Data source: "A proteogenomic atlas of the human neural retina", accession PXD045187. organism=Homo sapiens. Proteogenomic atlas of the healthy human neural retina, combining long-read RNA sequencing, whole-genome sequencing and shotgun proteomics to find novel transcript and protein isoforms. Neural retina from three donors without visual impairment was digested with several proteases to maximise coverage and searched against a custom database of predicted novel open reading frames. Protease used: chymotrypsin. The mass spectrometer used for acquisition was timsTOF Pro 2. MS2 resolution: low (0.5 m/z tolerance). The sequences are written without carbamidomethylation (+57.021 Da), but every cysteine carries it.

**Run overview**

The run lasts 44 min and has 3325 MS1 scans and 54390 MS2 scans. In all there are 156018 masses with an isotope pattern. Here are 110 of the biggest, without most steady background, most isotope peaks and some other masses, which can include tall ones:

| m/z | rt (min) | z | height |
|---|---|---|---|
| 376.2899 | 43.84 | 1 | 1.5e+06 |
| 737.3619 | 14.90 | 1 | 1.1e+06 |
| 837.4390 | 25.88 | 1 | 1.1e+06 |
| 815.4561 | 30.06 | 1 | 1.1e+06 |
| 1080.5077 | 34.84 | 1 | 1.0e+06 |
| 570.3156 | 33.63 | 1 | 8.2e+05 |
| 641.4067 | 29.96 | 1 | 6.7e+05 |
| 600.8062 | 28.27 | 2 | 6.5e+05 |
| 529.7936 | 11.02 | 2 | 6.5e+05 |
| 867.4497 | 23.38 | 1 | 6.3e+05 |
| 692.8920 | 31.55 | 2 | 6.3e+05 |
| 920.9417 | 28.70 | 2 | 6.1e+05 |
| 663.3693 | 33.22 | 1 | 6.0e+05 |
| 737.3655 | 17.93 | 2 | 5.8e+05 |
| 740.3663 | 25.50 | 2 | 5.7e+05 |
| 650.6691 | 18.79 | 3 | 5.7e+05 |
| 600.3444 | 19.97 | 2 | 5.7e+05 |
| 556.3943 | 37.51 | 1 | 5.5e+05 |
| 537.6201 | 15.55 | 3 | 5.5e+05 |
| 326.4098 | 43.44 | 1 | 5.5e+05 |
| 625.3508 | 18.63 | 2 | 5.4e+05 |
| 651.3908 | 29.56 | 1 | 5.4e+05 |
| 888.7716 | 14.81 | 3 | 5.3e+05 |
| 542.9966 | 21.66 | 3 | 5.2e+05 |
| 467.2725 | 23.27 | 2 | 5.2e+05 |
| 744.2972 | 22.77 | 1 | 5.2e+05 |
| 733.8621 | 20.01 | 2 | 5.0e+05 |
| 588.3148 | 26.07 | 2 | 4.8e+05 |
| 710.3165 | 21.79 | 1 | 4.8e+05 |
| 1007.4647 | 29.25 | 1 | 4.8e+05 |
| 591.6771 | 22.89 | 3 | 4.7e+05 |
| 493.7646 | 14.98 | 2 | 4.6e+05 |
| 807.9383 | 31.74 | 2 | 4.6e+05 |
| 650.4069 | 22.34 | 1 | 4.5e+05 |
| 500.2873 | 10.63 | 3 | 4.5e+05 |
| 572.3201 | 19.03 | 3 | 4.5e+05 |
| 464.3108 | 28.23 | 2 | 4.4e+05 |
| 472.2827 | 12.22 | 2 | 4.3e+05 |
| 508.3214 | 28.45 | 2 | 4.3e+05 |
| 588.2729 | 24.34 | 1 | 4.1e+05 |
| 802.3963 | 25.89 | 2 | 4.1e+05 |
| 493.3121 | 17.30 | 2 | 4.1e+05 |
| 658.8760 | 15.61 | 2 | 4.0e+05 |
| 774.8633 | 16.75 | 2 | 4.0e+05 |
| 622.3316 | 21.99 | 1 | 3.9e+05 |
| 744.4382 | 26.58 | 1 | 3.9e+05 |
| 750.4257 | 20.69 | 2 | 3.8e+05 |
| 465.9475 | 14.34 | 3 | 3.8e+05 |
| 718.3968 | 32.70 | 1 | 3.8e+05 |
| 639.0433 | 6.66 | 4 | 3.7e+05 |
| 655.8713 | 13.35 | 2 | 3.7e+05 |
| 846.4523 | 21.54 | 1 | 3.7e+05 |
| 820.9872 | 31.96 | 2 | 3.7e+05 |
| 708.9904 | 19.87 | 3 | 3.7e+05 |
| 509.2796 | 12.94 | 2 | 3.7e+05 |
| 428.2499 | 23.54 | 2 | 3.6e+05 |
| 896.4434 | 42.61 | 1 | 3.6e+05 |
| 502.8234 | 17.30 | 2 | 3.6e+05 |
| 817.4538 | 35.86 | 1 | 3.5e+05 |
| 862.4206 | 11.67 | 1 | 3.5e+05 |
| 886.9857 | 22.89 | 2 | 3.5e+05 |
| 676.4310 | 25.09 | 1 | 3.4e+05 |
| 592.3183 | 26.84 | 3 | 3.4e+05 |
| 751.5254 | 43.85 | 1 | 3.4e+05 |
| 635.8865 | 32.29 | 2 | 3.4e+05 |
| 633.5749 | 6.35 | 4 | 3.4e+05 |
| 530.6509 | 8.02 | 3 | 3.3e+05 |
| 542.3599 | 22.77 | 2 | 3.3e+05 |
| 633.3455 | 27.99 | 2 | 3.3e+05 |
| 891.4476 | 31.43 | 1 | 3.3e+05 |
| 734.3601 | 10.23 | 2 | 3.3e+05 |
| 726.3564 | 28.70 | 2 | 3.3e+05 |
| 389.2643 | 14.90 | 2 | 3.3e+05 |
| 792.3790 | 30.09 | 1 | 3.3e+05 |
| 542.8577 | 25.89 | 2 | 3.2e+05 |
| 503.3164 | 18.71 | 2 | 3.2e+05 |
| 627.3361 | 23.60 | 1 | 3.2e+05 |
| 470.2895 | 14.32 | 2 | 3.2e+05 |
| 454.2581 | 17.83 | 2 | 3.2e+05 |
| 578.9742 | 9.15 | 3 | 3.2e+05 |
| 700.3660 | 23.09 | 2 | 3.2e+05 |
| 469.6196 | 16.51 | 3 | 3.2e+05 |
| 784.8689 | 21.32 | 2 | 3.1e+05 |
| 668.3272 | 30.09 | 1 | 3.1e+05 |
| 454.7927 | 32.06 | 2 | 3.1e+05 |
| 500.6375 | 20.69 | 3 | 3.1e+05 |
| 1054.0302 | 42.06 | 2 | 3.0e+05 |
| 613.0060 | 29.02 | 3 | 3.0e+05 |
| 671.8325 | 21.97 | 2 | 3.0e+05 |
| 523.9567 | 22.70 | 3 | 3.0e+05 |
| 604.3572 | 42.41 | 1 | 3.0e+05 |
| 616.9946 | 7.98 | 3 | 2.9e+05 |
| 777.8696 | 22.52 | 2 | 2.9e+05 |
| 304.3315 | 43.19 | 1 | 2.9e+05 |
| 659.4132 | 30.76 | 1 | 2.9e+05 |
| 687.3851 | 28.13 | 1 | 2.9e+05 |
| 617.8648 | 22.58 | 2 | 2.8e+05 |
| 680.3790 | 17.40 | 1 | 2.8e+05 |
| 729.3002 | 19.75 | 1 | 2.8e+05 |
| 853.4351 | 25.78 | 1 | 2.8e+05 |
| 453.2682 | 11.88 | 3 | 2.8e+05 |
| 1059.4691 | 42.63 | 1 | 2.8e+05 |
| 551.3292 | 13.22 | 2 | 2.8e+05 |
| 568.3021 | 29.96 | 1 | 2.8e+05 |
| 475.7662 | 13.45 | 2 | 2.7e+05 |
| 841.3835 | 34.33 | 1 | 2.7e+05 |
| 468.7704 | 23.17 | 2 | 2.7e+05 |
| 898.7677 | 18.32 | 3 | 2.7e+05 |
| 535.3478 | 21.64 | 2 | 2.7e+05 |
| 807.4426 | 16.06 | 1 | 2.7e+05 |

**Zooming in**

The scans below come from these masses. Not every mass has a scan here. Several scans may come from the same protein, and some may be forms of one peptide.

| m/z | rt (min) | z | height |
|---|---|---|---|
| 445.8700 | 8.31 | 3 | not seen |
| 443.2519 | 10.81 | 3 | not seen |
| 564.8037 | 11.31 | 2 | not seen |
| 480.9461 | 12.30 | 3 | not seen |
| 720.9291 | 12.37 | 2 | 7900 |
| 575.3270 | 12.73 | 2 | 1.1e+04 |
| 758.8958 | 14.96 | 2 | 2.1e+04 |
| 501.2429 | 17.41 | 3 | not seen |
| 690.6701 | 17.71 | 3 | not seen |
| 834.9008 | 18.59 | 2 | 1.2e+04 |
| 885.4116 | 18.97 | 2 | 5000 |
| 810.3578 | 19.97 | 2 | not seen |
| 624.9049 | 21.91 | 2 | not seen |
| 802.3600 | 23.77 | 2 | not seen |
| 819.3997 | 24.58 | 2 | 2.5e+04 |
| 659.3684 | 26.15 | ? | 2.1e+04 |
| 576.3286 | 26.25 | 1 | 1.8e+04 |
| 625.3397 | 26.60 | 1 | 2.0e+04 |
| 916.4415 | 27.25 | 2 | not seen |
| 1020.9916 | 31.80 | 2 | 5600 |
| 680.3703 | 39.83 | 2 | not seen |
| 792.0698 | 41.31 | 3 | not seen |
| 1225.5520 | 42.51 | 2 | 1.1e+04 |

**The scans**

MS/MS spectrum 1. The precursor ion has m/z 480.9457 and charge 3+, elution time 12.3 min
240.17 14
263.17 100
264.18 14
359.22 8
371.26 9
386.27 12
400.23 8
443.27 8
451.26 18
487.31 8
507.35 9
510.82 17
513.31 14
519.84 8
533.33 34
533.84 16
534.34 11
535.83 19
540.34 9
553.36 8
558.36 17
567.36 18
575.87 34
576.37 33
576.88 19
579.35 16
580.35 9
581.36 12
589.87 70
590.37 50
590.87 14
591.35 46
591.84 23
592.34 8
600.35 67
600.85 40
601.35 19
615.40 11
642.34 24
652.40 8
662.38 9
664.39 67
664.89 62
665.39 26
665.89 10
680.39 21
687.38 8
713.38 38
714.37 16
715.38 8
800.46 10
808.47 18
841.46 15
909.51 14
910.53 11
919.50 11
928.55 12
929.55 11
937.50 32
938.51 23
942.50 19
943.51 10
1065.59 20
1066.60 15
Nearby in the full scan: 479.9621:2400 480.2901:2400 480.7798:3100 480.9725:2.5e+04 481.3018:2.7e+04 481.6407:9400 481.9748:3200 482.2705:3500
Peptide matches: {"LKEKTKAEIHPF": 0.99}
Protein: Protein MGARP (MGARP, Q8TDB4)
Ions assigned:
| m/z | ion |
|---|---|
| 263.17 | y2 |
| 371.26 | b3 |
| 513.31 | y4 |
| 535.83 | y9^2 |
| 589.87 | b10^2 |
| 600.35 | b5 or y10^2 |
| 642.34 | y5 |
| 664.39 | y11^2 |
| 713.38 | y6 |
| 714.37 | y6 M+1 |
| 841.46 | y7 |
| 928.55 | b8 |
| 942.50 | y8 |
| 943.51 | y8 M+1 |

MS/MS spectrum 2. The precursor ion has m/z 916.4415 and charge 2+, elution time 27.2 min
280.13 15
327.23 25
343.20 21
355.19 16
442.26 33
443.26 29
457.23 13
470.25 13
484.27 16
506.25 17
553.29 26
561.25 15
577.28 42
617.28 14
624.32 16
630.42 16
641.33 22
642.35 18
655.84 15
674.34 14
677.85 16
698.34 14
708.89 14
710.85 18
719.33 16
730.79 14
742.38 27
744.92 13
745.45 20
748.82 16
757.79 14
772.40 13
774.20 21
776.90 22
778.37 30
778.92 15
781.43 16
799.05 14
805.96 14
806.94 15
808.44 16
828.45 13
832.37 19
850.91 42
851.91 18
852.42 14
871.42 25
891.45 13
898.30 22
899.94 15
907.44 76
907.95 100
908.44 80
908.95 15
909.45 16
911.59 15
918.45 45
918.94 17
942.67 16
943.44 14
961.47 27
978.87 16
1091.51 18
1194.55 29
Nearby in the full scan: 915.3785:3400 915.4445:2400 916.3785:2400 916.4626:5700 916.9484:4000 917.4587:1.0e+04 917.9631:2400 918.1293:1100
Peptide matches: {"QVVDQATEAGQKAMDQL": 0.99}
Protein: Adipogenesis regulatory factor (ADIRF, Q15847)
Ions assigned:
| m/z | ion |
|---|---|
| 327.23 | b3 |
| 442.26 | b4 |
| 506.25 | y4 |
| 553.29 | b5-NH3 |
| 577.28 | y5 |
| 624.32 | b6-NH3 |
| 641.33 | b6 |
| 742.38 | b7 |
| 850.91 | b16^2 |
| 852.42 | y16^2 |
| 871.42 | b8 |
| 907.44 | precursor-H2O^2 |
| 961.47 | y9 |

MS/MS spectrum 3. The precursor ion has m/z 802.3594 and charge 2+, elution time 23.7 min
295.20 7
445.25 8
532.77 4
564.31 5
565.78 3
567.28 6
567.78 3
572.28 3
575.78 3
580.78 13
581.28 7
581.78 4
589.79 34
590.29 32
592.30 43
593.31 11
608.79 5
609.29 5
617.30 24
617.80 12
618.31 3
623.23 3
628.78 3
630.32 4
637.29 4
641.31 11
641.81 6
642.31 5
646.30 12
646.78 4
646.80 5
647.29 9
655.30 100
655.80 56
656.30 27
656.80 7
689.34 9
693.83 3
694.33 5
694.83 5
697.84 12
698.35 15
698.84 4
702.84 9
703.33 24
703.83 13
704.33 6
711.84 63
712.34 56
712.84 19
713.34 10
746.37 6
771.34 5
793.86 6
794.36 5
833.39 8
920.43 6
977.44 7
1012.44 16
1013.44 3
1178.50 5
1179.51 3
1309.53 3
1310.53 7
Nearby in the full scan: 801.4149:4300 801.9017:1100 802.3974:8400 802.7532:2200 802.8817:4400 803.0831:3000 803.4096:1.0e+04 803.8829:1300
Peptide matches: {"SSNRFPGSSGSNMIY": 0.99}
Protein: Protein MGARP (MGARP, Q8TDB4)
Ions assigned:
| m/z | ion |
|---|---|
| 295.20 | y2 |
| 445.25 | b4 |
| 564.31 | a5 |
| 589.79 | b12^2 |
| 592.30 | b5 |
| 593.31 | b5 M+1 |
| 609.29 | y5-H2O |
| 655.30 | b13^2 |
| 689.34 | b6 |
| 711.84 | b14^2 |
| 746.37 | b7 |
| 771.34 | y7 |
| 833.39 | b8 |
| 920.43 | b9 |
| 977.44 | b10 |
| 1012.44 | y10 |
| 1013.44 | y10 M+1 |
| 1178.50 | b12 |
| 1179.51 | b12 M+1 |
| 1309.53 | b13 |

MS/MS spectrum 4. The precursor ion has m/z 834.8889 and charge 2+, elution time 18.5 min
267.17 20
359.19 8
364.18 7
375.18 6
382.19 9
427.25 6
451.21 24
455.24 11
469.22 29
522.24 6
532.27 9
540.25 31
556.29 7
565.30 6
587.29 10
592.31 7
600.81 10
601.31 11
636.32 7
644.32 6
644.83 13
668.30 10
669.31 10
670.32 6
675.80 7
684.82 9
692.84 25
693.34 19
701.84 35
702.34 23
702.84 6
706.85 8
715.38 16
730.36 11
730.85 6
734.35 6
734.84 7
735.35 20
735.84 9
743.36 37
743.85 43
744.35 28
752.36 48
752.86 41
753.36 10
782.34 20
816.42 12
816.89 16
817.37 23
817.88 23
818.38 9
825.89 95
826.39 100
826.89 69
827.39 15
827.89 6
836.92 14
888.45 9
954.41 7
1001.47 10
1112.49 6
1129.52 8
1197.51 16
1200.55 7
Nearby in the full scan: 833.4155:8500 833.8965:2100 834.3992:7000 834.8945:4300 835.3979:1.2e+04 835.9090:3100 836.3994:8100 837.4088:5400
Peptide matches: {"QETIDKTANQASDTF": 0.99}
Protein: Adipogenesis regulatory factor (ADIRF, Q15847)
Ions assigned:
| m/z | ion |
|---|---|
| 267.17 | y2 |
| 359.19 | b3 |
| 364.18 | y3-H2O |
| 382.19 | y3 |
| 451.21 | y4-H2O |
| 455.24 | b4-NH3 |
| 469.22 | y4 |
| 522.24 | y5-H2O |
| 540.25 | y5 |
| 565.30 | b10^2 |
| 587.29 | b5 |
| 600.81 | b11^2 |
| 644.32 | b12^2 |
| 668.30 | y6 |
| 701.84 | b13^2 |
| 715.38 | b6 |
| 752.36 | b14^2 |
| 782.34 | y7 |
| 816.42 | b7 |
| 825.89 | precursor-H2O^2 |
| 954.41 | y9 |
| 1001.47 | b9 |
| 1112.49 | b10-NH3 |
| 1129.52 | b10 |
| 1197.51 | y11 |
| 1200.55 | b11 |

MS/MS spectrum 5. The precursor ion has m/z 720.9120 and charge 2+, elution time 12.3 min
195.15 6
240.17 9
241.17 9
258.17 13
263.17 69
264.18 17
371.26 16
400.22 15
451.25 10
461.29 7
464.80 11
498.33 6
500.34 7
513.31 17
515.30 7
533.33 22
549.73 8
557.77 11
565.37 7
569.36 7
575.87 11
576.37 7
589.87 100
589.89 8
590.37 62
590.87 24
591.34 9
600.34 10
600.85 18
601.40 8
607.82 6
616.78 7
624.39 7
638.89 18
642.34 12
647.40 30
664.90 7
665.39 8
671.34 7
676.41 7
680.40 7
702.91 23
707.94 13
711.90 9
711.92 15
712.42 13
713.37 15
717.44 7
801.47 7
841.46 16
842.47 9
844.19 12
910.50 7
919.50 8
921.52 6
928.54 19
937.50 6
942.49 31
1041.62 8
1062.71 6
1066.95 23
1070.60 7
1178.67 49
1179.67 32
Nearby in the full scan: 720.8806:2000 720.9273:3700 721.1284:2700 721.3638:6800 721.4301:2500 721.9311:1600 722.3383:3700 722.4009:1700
Same neutral mass as scan 1, in a different charge state and at about the same time. Shared peaks include that scan's b8, b10^2, y2, y4, y5, y6, y7 and y8.
Peptide matches: {"LKEKTKAEIHPF": 0.99}
Protein: Protein MGARP (MGARP, Q8TDB4)
Ions assigned:
| m/z | ion |
|---|---|
| 263.17 | y2 |
| 371.26 | b3 |
| 400.22 | y3 |
| 464.80 | b8^2 |
| 513.31 | y4 |
| 589.87 | b10^2 |
| 600.34 | b5 |
| 624.39 | y5-H2O |
| 642.34 | y5 |
| 711.92 | precursor-H2O^2 |
| 713.37 | y6 |
| 841.46 | y7 |
| 842.47 | y7 M+1 |
| 910.50 | b8-H2O |
| 928.54 | b8 |
| 942.49 | y8 |
| 1041.62 | b9 |
| 1070.60 | y9 |
| 1178.67 | b10 |
| 1179.67 | b10 M+1 |

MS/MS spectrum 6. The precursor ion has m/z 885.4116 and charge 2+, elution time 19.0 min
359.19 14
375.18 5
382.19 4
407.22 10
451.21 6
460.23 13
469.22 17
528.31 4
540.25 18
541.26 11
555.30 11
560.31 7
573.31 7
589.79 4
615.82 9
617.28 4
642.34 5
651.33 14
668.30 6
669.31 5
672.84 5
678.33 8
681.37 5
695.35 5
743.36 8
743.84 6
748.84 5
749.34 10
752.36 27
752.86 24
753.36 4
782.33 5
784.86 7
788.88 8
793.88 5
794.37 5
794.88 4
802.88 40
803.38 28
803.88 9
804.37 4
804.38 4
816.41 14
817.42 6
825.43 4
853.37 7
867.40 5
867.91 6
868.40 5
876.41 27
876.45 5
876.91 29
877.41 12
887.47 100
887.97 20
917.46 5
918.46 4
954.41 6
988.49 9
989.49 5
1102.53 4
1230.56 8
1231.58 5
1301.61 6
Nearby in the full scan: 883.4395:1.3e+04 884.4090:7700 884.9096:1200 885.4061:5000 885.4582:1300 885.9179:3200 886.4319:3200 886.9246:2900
Compared with scan 4, this peptide measures about 101.05 Da heavier. The peaks in common include that scan's y3, y4, y5, y6, y7 and y9. Shifted by that mass: that scan's b3 to 460.23 (b4 here), b6 to 816.41 (b7 here), b7 to 917.46 (b8 here), b9 to 1102.53 (b10 here), b10 to 1230.56 (b11 here).
Peptide matches: {"TQETIDKTANQASDTF": 0.99}
Protein: Adipogenesis regulatory factor (ADIRF, Q15847)
Ions assigned:
| m/z | ion |
|---|---|
| 359.19 | b3 |
| 382.19 | y3 |
| 451.21 | y4-H2O |
| 460.23 | b4 |
| 469.22 | y4 |
| 540.25 | y5 |
| 555.30 | b5-H2O |
| 573.31 | b5 |
| 615.82 | b11^2 |
| 651.33 | b12^2 or y6-NH3 |
| 668.30 | y6 |
| 752.36 | b14^2 |
| 782.33 | y7 |
| 802.88 | b15^2 |
| 816.41 | b7 |
| 817.42 | b7 M+1 |
| 853.37 | y8 |
| 876.41 | precursor-H2O^2 |
| 917.46 | b8 |
| 918.46 | b8 M+1 |
| 954.41 | y9 |
| 988.49 | b9 |
| 989.49 | b9 M+1 |
| 1102.53 | b10 |
| 1230.56 | b11 |
| 1231.58 | b11 M+1 |
| 1301.61 | b12 |

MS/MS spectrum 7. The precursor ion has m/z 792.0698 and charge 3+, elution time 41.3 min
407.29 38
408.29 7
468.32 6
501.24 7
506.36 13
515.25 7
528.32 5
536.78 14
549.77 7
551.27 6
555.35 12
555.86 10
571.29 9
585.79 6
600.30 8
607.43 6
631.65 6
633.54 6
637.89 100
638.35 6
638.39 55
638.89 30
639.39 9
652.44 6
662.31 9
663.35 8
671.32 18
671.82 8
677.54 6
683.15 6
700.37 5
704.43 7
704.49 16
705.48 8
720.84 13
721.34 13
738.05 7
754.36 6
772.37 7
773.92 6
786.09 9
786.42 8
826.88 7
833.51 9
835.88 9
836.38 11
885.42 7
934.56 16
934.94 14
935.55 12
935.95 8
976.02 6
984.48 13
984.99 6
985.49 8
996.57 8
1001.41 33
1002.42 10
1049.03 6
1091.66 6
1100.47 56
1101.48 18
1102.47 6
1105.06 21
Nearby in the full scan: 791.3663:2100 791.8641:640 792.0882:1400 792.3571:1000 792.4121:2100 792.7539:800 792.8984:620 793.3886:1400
Peptide matches: {"TVASHTSDSDVPSGVTEVVVKLF": 0.90}
Protein: Clusterin (CLU, P10909)
Ions assigned:
| m/z | ion |
|---|---|
| 407.29 | y3 |
| 408.29 | y3 M+1 |
| 501.24 | b10^2 |
| 506.36 | y4 |
| 637.89 | y12^2 |
| 662.31 | b14-H2O^2 |
| 671.32 | b14^2 |
| 704.49 | y6 |
| 705.48 | y6 M+1 |
| 720.84 | b15^2 |
| 786.09 | precursor-H2O^3 |
| 833.51 | y7 |
| 835.88 | b17^2 |
| 885.42 | b18^2 |
| 934.56 | y8 |
| 934.94 | b19^2 |
| 984.48 | b20^2 |
| 1001.41 | b10 |
| 1002.42 | b10 M+1 |
| 1100.47 | b11 |
| 1101.48 | b11 M+1 |
| 1105.06 | b22^2 |

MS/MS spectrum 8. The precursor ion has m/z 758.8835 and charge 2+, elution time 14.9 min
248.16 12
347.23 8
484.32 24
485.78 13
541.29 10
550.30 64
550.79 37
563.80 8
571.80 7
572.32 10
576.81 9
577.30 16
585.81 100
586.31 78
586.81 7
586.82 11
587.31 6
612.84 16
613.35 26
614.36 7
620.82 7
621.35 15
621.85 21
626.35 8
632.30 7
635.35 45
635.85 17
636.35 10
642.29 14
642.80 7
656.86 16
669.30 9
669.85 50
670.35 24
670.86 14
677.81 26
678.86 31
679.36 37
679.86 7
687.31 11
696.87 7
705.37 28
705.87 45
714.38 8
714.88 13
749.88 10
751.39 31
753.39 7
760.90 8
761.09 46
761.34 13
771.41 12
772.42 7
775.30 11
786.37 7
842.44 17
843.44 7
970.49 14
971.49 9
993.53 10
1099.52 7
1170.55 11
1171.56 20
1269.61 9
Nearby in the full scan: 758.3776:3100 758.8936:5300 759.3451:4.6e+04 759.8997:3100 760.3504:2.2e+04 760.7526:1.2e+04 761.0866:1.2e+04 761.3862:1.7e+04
Peptide matches: {"KQQVEGTAQEAVSAA": 0.99}
Protein: Adipogenesis regulatory factor (ADIRF, Q15847)
Ions assigned:
| m/z | ion |
|---|---|
| 248.16 | y3 |
| 347.23 | y4 |
| 484.32 | b4 |
| 485.78 | b9^2 |
| 550.30 | b10^2 |
| 585.81 | b11^2 |
| 613.35 | b5 |
| 614.36 | b5 M+1 |
| 635.35 | b12^2 |
| 642.29 | a6 |
| 670.35 | b6 |
| 678.86 | b13^2 |
| 714.38 | b14^2 |
| 749.88 | precursor-H2O^2 |
| 753.39 | b7-H2O |
| 771.41 | b7 |
| 772.42 | b7 M+1 |
| 842.44 | b8 |
| 843.44 | b8 M+1 |
| 970.49 | b9 |
| 971.49 | b9 M+1 |
| 1099.52 | b10 |
| 1170.55 | b11 |
| 1269.61 | b12 |

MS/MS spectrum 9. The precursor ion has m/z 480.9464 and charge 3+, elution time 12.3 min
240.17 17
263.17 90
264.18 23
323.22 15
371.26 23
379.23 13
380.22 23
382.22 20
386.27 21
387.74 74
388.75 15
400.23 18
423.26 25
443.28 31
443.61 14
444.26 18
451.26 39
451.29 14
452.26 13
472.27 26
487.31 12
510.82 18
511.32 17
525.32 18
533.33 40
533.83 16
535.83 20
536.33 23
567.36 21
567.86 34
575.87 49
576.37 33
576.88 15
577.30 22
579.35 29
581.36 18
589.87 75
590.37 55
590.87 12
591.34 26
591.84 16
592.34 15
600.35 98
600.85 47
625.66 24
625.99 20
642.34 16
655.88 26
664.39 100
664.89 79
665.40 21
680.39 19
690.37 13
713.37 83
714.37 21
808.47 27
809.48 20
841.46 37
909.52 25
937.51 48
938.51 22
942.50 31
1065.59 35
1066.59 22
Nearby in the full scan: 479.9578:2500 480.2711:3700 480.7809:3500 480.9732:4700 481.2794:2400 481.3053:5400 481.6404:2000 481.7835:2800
The same precursor as scan 1 and at about the same time. The peaks in common include scan 1's b10^2, y2, y5, y6, y7, y8, y9^2 and y11^2.
Peptide matches: {"LKEKTKAEIHPF": 0.99}
Protein: Protein MGARP (MGARP, Q8TDB4)
Ions assigned:
| m/z | ion |
|---|---|
| 263.17 | y2 |
| 371.26 | b3 |
| 382.22 | y3-H2O |
| 400.23 | y3 |
| 443.28 | y11^3 |
| 535.83 | y9^2 |
| 589.87 | b10^2 |
| 600.35 | b5 or y10^2 |
| 642.34 | y5 |
| 664.39 | y11^2 |
| 713.37 | y6 |
| 714.37 | y6 M+1 |
| 841.46 | y7 |
| 942.50 | y8 |

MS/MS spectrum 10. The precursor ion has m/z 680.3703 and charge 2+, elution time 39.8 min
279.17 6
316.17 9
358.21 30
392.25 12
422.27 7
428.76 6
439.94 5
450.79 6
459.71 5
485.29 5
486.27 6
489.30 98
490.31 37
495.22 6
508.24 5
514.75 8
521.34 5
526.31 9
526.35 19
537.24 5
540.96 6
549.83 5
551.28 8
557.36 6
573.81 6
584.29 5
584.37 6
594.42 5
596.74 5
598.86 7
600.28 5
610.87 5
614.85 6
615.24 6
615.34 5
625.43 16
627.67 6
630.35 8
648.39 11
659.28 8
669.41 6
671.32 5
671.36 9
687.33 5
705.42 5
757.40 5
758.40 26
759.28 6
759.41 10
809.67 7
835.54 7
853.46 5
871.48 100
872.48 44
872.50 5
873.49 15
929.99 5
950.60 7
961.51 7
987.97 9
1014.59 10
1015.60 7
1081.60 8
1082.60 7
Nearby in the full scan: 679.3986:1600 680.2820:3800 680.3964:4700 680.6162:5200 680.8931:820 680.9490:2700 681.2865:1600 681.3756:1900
Peptide matches: {"DMVGKVQIPIM(ox)L": 0.99}
Protein: GTP-binding protein Rheb (RHEB, Q15382)
Ions assigned:
| m/z | ion |
|---|---|
| 279.17 | y2 |
| 316.17 | b6^2 |
| 392.25 | y3 |
| 489.30 | y4 |
| 490.31 | y4 M+1 |
| 557.36 | y10^2 |
| 584.37 | y5-H2O |
| 630.35 | b6 |
| 671.36 | precursor-H2O^2 |
| 758.40 | b7 |
| 759.28 | b7 M+1 |
| 853.46 | b8-H2O |
| 871.48 | b8 |
| 872.48 | b8 M+1 |
| 950.60 | b9-H2O |
| 1014.59 | y9 |
| 1015.60 | y9 M+1 |
| 1081.60 | b10 |

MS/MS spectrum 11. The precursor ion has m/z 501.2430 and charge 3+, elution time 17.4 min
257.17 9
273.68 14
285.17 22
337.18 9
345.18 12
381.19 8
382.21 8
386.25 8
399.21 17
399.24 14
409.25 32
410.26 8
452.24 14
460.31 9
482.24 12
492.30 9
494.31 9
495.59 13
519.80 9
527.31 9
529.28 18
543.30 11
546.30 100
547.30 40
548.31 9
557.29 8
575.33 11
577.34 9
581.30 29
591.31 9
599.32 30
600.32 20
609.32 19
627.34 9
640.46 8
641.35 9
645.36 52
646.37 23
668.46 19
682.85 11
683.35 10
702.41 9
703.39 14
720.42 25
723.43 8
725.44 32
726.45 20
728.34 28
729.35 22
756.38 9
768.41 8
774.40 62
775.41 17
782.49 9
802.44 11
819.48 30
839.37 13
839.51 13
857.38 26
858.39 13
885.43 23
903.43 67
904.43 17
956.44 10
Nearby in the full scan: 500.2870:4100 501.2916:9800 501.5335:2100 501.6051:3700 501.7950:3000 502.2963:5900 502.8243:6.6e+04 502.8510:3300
Peptide matches: {"HFNTVEEVHSRF": 0.99}
Protein: Leukocyte elastase inhibitor (SERPINB1, P30740)
Ions assigned:
| m/z | ion |
|---|---|
| 257.17 | a2 |
| 273.68 | y4^2 |
| 285.17 | b2 |
| 381.19 | b3-H2O |
| 399.21 | b3 |
| 409.25 | y3 |
| 410.26 | y3 M+1 |
| 452.24 | y7^2 |
| 482.24 | b4-H2O |
| 495.59 | precursor-H2O^3 |
| 529.28 | y4-NH3 |
| 546.30 | y4 |
| 581.30 | b5-H2O |
| 599.32 | b5 |
| 609.32 | y10^2 |
| 627.34 | y5-H2O |
| 645.36 | y5 |
| 646.37 | y5 M+1 |
| 682.85 | y11^2 |
| 728.34 | b6 |
| 774.40 | y6 |
| 775.41 | y6 M+1 |
| 839.37 | b7-H2O |
| 857.38 | b7 |
| 858.39 | b7 M+1 |
| 903.43 | y7 |
| 904.43 | y7 M+1 |
| 956.44 | b8 |

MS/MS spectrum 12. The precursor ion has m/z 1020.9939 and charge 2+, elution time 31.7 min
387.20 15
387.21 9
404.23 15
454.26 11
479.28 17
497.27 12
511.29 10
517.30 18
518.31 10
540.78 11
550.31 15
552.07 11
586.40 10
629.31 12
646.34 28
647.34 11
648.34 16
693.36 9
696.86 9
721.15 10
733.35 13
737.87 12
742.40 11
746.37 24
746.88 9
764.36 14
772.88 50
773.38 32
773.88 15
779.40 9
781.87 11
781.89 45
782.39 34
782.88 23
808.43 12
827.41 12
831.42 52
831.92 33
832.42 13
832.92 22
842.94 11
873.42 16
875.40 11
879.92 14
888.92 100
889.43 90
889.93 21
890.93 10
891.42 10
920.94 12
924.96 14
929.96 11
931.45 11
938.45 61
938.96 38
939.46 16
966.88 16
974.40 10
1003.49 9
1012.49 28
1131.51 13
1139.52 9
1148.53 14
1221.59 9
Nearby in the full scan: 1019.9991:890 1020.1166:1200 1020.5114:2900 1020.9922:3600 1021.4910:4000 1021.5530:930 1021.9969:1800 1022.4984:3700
Peptide matches: {"NAAFLESSAKENQTAVDVF": 0.99}
Protein: GTP-binding protein Rheb (RHEB, Q15382)
Ions assigned:
| m/z | ion |
|---|---|
| 387.20 | b4-NH3 |
| 404.23 | b4 |
| 479.28 | y4 |
| 517.30 | b5 |
| 550.31 | y5 |
| 629.31 | b6-NH3 |
| 646.34 | b6 |
| 647.34 | b6 M+1 |
| 733.35 | b7 |
| 779.40 | y7 |
| 781.89 | b15^2 |
| 831.42 | b16^2 |
| 873.42 | b9-H2O |
| 875.40 | y8-H2O |
| 888.92 | b17^2 |
| 891.42 | b9 |
| 938.45 | b18^2 |
| 1131.51 | b11-NH3 |
| 1148.53 | b11 |
| 1221.59 | y11 |

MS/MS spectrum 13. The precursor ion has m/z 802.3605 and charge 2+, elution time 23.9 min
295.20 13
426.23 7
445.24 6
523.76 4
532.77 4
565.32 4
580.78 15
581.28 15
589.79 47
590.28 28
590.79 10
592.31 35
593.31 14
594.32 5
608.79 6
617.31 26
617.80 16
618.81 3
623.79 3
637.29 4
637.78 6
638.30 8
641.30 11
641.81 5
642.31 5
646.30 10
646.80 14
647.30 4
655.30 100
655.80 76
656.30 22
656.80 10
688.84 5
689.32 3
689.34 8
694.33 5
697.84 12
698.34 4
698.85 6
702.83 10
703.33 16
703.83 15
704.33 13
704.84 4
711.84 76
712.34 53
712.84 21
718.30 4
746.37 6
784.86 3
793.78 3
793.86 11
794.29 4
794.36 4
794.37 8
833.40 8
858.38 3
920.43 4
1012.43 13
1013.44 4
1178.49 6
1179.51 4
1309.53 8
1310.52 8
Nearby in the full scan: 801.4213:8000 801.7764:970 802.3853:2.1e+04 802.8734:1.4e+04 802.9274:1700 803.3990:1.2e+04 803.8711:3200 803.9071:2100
Same precursor as scan 3 and at about the same time. The peaks in common include scan 3's b9, b12, b12^2, b13, b13^2, b14^2, y2 and y10.
Peptide matches: {"SSNRFPGSSGSNMIY": 0.99}
Protein: Protein MGARP (MGARP, Q8TDB4)
Ions assigned:
| m/z | ion |
|---|---|
| 295.20 | y2 |
| 426.23 | y3 |
| 445.24 | b4 |
| 589.79 | b12^2 |
| 592.31 | b5 |
| 593.31 | b5 M+1 |
| 655.30 | b13^2 |
| 689.34 | b6 |
| 711.84 | b14^2 |
| 718.30 | a7 |
| 746.37 | b7 |
| 833.40 | b8 |
| 858.38 | y8 |
| 920.43 | b9 |
| 1012.43 | y10 |
| 1013.44 | y10 M+1 |
| 1178.49 | b12 |
| 1179.51 | b12 M+1 |
| 1309.53 | b13 |
| 1310.52 | b13 M+1 |

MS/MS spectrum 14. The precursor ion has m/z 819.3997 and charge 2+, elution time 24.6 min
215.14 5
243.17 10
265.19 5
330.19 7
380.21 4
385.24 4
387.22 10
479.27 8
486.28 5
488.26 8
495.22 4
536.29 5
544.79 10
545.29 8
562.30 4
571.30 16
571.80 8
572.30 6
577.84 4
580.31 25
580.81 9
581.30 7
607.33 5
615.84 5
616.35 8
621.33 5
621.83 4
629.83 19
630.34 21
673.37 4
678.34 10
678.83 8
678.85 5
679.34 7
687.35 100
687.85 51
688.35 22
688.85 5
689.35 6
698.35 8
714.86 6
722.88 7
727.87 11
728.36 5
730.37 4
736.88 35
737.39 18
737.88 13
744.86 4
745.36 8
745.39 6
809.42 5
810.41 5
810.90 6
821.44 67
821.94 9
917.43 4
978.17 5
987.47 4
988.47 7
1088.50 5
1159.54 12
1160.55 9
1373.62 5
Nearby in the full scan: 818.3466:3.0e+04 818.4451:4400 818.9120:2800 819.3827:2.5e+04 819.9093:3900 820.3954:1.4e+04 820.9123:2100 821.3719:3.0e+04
Compared with scan 12, the neutral mass is about 403.19 Da lighter. The peaks in common include scan 12's y4. Shifted by that mass, divided by the ion's charge: that scan's b6 to 243.17 (b2 here), b7 to 330.19 (b3 here), b9 to 488.26 (b5 here), b11 to 745.36 (b7 here), b15^2 to 580.31 (b11^2 here).
Peptide matches: {"LESSAKENQTAVDVF": 0.99}
Protein: GTP-binding protein Rheb (RHEB, Q15382)
Ions assigned:
| m/z | ion |
|---|---|
| 215.14 | a2 |
| 243.17 | b2 |
| 265.19 | y2 |
| 330.19 | b3 |
| 380.21 | y3 |
| 479.27 | y4 |
| 488.26 | b5 |
| 544.79 | b10^2 |
| 571.30 | b11-H2O^2 |
| 580.31 | b11^2 |
| 616.35 | b6 |
| 629.83 | b12^2 |
| 687.35 | b13^2 |
| 698.35 | y13^2 |
| 728.36 | b7-NH3 |
| 736.88 | b14^2 |
| 745.36 | b7 |
| 810.41 | precursor-H2O^2 |
| 987.47 | b9 |
| 1088.50 | b10 |
| 1159.54 | b11 |
| 1160.55 | b11 M+1 |
| 1373.62 | b13 |

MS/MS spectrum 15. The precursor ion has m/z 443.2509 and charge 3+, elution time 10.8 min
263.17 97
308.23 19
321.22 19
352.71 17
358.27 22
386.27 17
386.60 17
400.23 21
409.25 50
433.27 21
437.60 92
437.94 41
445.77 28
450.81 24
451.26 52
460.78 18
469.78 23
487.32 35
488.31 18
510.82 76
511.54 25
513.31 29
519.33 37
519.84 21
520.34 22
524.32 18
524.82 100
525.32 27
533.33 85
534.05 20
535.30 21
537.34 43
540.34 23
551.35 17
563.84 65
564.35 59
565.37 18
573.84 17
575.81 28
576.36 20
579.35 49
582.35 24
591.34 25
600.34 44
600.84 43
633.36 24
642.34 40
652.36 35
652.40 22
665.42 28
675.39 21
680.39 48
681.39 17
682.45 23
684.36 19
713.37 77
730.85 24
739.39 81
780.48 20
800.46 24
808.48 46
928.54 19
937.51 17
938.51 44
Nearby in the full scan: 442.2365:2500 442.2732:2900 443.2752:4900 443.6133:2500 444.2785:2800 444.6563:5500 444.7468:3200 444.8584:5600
Against scan 5, the neutral mass is about 113.08 Da lighter. The peaks in common include that scan's y2, y3, y4, y5 and y6. Moved by the same mass, divided by the ion's charge: scan 5's b5 to 487.32 (b4 here), b9 to 928.54 (b8 here), b10^2 to 533.33 (b9^2 here).
Peptide matches: {"KEKTKAEIHPF": 0.99}
Protein: Protein MGARP (MGARP, Q8TDB4)
Ions assigned:
| m/z | ion |
|---|---|
| 263.17 | y2 |
| 308.23 | b5^2 |
| 358.27 | a3 |
| 386.27 | b3 |
| 400.23 | y3 |
| 437.60 | precursor-H2O^3 |
| 487.32 | b4 |
| 513.31 | y4 |
| 524.32 | b9-H2O^2 |
| 533.33 | b9^2 |
| 600.34 | y10^2 |
| 642.34 | y5 |
| 713.37 | y6 |
| 928.54 | b8 |

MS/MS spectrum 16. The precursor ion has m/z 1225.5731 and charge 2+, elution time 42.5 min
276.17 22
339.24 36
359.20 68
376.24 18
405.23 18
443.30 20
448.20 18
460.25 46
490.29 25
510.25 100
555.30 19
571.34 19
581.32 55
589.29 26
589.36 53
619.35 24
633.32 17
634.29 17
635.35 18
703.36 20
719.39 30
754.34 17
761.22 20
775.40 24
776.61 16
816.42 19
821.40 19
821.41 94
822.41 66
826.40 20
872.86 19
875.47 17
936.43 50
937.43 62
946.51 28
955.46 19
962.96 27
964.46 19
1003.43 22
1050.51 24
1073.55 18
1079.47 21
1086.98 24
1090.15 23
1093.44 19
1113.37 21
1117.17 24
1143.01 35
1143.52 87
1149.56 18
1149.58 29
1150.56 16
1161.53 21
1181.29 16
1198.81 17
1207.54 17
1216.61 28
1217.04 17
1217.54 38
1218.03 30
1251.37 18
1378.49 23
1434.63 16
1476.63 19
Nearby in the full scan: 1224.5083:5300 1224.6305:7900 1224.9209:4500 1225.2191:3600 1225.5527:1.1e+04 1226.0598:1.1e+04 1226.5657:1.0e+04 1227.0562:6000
Peptide matches: {"TIQFVEGQFVDSYDPTIENTF": 0.90}
Protein: GTP-binding protein Rheb (RHEB, Q15382)
Ions assigned:
| m/z | ion |
|---|---|
| 490.29 | b4 |
| 510.25 | y4 |
| 571.34 | b5-H2O |
| 589.36 | b5 |
| 775.40 | b7 |
| 821.41 | y7 |
| 875.47 | a8 |
| 936.43 | y8 |
| 1050.51 | b9 |
| 1149.58 | b10 |
| 1150.56 | b10 M+1 |
| 1216.61 | precursor-H2O^2 |
| 1217.54 | precursor-NH3^2 |

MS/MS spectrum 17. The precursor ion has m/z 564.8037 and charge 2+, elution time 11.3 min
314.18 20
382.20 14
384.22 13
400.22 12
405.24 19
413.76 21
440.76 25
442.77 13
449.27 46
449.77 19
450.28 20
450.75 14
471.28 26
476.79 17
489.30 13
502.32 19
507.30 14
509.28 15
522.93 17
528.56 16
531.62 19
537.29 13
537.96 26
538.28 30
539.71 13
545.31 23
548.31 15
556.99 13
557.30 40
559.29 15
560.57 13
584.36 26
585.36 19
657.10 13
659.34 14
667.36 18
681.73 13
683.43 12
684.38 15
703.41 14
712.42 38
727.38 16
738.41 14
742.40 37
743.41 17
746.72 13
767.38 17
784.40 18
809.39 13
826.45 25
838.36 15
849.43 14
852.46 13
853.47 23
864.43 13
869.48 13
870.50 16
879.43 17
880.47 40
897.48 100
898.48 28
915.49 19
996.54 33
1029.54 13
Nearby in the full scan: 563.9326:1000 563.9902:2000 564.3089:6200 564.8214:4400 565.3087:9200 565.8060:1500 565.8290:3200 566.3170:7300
Peptide matches: {"VNKEIQNAVN": 0.99}
Protein: Clusterin (CLU, P10909)
Ions assigned:
| m/z | ion |
|---|---|
| 314.18 | a3 |
| 400.22 | y4-NH3 |
| 449.27 | b8^2 or y8-H2O^2 |
| 471.28 | b4 |
| 545.31 | y5 |
| 584.36 | b5 |
| 712.42 | b6 |
| 809.39 | b7-NH3 |
| 826.45 | b7 |
| 879.43 | b8-H2O |
| 880.47 | b8-NH3 |
| 897.48 | b8 |
| 915.49 | y8 |
| 996.54 | b9 |
| 1029.54 | y9 |

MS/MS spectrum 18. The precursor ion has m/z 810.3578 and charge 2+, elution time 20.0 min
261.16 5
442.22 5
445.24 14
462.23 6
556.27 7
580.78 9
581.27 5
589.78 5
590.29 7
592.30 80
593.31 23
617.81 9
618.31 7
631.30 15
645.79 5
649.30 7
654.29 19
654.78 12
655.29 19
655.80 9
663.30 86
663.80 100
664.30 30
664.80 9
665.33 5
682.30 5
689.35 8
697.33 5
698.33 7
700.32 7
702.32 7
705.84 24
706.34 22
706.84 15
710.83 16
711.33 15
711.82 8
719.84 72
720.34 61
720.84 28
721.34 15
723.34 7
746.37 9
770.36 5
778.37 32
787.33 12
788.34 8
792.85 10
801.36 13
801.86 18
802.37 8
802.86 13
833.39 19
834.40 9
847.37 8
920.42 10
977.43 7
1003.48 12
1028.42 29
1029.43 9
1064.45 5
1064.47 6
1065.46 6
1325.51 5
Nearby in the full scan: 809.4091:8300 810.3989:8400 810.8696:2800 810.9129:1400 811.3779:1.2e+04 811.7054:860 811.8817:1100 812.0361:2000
Against scan 13, the neutral mass is about 15.99 Da heavier. Shared peaks include that scan's b4, b5, b6, b7, b8, b9 and b12^2. Shifted by that mass, divided by the ion's charge: scan 13's b13 to 1325.51, b13^2 to 663.30, b14^2 to 719.84, y3 to 442.22, y10 to 1028.42.
Peptide matches: {"SSNRFPGSSGSNM(ox)IY": 0.99}
Protein: Protein MGARP (MGARP, Q8TDB4)
Ions assigned:
| m/z | ion |
|---|---|
| 261.16 | a3 |
| 442.22 | y3 |
| 445.24 | b4 |
| 556.27 | y4 |
| 589.78 | b12^2 |
| 592.30 | b5 |
| 593.31 | b5 M+1 |
| 663.30 | b13^2 |
| 682.30 | y6-H2O |
| 689.35 | b6 |
| 700.32 | y6 |
| 719.84 | b14^2 |
| 723.34 | y13^2 |
| 746.37 | b7 |
| 770.36 | y7-NH3 |
| 787.33 | y7 |
| 801.36 | precursor-H2O^2 |
| 833.39 | b8 |
| 834.40 | b8 M+1 |
| 920.42 | b9 |
| 977.43 | b10 |
| 1028.42 | y10 |
| 1029.43 | y10 M+1 |
| 1064.47 | b11 |
| 1325.51 | b13 |

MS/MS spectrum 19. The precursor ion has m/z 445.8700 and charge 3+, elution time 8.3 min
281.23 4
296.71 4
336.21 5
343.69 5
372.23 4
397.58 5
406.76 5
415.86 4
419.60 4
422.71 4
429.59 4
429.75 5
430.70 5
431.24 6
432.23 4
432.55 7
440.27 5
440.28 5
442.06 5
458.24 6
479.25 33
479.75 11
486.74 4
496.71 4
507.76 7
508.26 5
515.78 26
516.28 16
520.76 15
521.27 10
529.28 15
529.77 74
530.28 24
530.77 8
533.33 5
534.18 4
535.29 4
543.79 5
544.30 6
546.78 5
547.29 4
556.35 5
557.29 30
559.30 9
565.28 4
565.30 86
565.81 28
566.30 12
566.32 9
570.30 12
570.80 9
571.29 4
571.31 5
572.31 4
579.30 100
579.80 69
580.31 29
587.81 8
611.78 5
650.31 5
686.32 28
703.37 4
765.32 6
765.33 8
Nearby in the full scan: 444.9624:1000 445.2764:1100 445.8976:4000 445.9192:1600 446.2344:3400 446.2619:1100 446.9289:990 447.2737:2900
Peptide matches: {"IREGDDDRTVC": 0.99}
Protein: Clusterin (CLU, P10909)
Ions assigned:
| m/z | ion |
|---|---|
| 479.25 | b8^2 |
| 520.76 | b9-H2O^2 |
| 529.77 | b9^2 |
| 535.29 | y4 |
| 570.30 | b10-H2O^2 |
| 579.30 | b10^2 |
| 650.31 | y5 |
| 686.32 | b6 |
| 765.33 | y6 |

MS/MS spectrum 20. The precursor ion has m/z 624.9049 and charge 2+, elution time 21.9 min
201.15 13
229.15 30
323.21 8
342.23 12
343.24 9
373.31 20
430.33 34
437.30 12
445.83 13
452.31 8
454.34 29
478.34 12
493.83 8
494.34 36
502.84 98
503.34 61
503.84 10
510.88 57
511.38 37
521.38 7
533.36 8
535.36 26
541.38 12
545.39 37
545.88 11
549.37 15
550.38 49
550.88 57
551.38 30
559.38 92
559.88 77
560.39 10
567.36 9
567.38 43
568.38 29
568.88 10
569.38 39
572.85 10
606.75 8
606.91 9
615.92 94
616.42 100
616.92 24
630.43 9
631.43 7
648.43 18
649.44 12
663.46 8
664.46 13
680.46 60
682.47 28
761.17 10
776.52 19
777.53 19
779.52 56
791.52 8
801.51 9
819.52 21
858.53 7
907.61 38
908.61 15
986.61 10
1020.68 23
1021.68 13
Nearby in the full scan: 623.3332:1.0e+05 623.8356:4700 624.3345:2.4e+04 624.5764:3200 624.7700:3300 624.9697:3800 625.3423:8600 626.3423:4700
Peptide matches: {"EVIKVIHGKLL": 0.99}
Protein: GTP-binding protein Rheb (RHEB, Q15382)
Ions assigned:
| m/z | ion |
|---|---|
| 201.15 | a2 |
| 229.15 | b2 |
| 342.23 | b3 |
| 373.31 | y3 |
| 430.33 | y4 |
| 452.31 | b4-H2O |
| 454.34 | y8^2 |
| 502.84 | b9^2 |
| 510.88 | y9^2 |
| 541.38 | a5 |
| 559.38 | b10^2 |
| 567.38 | y5 |
| 569.38 | b5 |
| 615.92 | precursor-H2O^2 |
| 663.46 | y6-NH3 |
| 664.46 | b6-H2O |
| 680.46 | y6 |
| 682.47 | b6 |
| 779.52 | y7 |
| 791.52 | a7 |
| 801.51 | b7-H2O |
| 819.52 | b7 |
| 858.53 | b8-H2O |
| 907.61 | y8 |
| 908.61 | y8 M+1 |
| 986.61 | b9-H2O |
| 1020.68 | y9 |
| 1021.68 | y9 M+1 |

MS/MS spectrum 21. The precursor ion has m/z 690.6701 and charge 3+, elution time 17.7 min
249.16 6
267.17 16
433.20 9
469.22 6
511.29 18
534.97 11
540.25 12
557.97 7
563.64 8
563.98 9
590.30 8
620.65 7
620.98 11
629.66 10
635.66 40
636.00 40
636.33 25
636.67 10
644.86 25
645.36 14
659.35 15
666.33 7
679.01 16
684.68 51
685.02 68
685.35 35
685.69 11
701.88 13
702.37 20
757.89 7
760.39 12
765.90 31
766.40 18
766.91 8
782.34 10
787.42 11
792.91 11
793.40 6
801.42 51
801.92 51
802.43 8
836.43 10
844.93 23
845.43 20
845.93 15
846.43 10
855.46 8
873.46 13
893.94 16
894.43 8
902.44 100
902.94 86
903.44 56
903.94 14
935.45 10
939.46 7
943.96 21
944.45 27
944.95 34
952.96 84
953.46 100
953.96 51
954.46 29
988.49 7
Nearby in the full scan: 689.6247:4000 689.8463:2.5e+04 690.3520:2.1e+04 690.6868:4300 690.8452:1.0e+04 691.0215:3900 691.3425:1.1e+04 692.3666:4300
Against scan 6, this peptide measures about 300.18 Da heavier. Recurring here: that scan's y4, y5 and y7. Shifted by that mass, divided by the ion's charge: scan 6's b3 to 659.35 (b6 here), b4 to 760.39 (b7 here), b5 to 873.46 (b8 here), b11^2 to 765.90 (b14^2 here), b14^2 to 902.44 (b17^2 here).
Peptide matches: {"AKTTQETIDKTANQASDTF": 0.99}
Protein: Adipogenesis regulatory factor (ADIRF, Q15847)
Ions assigned:
| m/z | ion |
|---|---|
| 249.16 | y2-H2O |
| 267.17 | y2 |
| 469.22 | y4 |
| 540.25 | y5 |
| 590.30 | y11-H2O^2 |
| 636.00 | b18^3 or b12-H2O^2 |
| 644.86 | b12^2 |
| 659.35 | b6 |
| 685.02 | precursor-H2O^3 |
| 701.88 | b13^2 |
| 760.39 | b7 |
| 765.90 | b14^2 |
| 782.34 | y7 |
| 801.42 | b15^2 |
| 844.93 | b16^2 |
| 855.46 | b8-H2O |
| 873.46 | b8 |
| 902.44 | b17^2 |
| 943.96 | b18-H2O^2 |
| 953.46 | b18^2 |
| 988.49 | b9 |

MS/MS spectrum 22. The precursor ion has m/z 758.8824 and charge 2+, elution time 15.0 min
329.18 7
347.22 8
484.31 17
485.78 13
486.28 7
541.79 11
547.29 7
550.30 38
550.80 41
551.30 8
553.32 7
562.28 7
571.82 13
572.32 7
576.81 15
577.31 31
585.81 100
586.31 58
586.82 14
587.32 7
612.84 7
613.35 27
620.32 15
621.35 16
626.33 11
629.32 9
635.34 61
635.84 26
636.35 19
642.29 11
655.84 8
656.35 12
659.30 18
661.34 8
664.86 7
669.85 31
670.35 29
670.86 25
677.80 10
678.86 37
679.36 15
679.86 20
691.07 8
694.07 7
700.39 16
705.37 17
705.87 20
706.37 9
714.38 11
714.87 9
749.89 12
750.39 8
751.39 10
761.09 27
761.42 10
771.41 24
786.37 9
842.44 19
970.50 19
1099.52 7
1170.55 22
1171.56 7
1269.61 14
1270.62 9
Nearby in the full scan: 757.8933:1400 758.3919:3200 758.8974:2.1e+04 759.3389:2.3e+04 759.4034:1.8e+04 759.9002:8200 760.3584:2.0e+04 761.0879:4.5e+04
Same precursor as scan 8 and at about the same time. Recurring here: that scan's b10^2, b11, b11^2, b12, b12^2, b13^2, b14^2 and y4.
Peptide matches: {"KQQVEGTAQEAVSAA": 0.99}
Protein: Adipogenesis regulatory factor (ADIRF, Q15847)
Ions assigned:
| m/z | ion |
|---|---|
| 329.18 | y4-H2O |
| 347.22 | y4 |
| 484.31 | b4 |
| 485.78 | b9^2 |
| 547.29 | y6 |
| 550.30 | b10^2 |
| 585.81 | b11^2 |
| 613.35 | b5 |
| 635.34 | b12^2 |
| 642.29 | a6 |
| 670.35 | b6 |
| 678.86 | b13^2 |
| 714.38 | b14^2 |
| 749.89 | precursor-H2O^2 |
| 771.41 | b7 |
| 842.44 | b8 |
| 970.50 | b9 |
| 1099.52 | b10 |
| 1170.55 | b11 |
| 1171.56 | b11 M+1 |
| 1269.61 | b12 |
| 1270.62 | b12 M+1 |

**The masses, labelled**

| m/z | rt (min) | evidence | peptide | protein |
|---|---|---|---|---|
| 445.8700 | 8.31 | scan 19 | IREGDDDRTVC | CLU |
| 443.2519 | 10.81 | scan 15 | KEKTKAEIHPF | MGARP |
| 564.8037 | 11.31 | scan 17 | VNKEIQNAVN | CLU |
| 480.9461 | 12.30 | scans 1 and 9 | LKEKTKAEIHPF | MGARP |
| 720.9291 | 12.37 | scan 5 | LKEKTKAEIHPF | MGARP |
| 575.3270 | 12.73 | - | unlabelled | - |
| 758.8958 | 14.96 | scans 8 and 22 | KQQVEGTAQEAVSAA | ADIRF |
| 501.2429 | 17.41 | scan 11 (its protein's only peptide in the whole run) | HFNTVEEVHSRF | SERPINB1 (rests on one peptide) |
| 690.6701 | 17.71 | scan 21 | AKTTQETIDKTANQASDTF | ADIRF |
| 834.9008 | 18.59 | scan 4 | QETIDKTANQASDTF | ADIRF |
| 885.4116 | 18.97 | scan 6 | TQETIDKTANQASDTF | ADIRF |
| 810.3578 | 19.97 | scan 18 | SSNRFPGSSGSNM(ox)IY | MGARP |
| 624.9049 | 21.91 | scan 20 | EVIKVIHGKLL | RHEB |
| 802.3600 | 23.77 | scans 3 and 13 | SSNRFPGSSGSNMIY | MGARP |
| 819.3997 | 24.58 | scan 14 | LESSAKENQTAVDVF | RHEB |
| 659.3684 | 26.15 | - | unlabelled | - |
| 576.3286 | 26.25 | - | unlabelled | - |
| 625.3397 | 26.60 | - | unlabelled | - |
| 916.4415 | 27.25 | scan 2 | QVVDQATEAGQKAMDQL | ADIRF |
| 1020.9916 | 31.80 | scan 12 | NAAFLESSAKENQTAVDVF | RHEB |
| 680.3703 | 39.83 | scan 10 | DMVGKVQIPIM(ox)L | RHEB |
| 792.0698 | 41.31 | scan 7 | TVASHTSDSDVPSGVTEVVVKLF | CLU |
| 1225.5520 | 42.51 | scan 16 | TIQFVEGQFVDSYDPTIENTF | RHEB |

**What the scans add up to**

- Scans 1, 3, 5, 9, 13, 15 and 18: 3 peptides of Protein MGARP (MGARP, Q8TDB4). These scans cover residues 34-48 and 81-92 of its 240 residues.
- Scans 2, 4, 6, 8, 21 and 22: 5 peptides of Adipogenesis regulatory factor (ADIRF, Q15847). These scans cover residues 10-24 and 30-65 of its 76 residues.
- Scans 7, 17 and 19: 3 peptides of Clusterin (CLU, P10909). These scans cover residues 42-51, 275-285 and 388-410 of its 449 residues.
- Scans 10, 12, 14, 16 and 20: 5 peptides of GTP-binding protein Rheb (RHEB, Q15382). These scans cover residues 23-43, 94-116 and 142-160 of its 184 residues.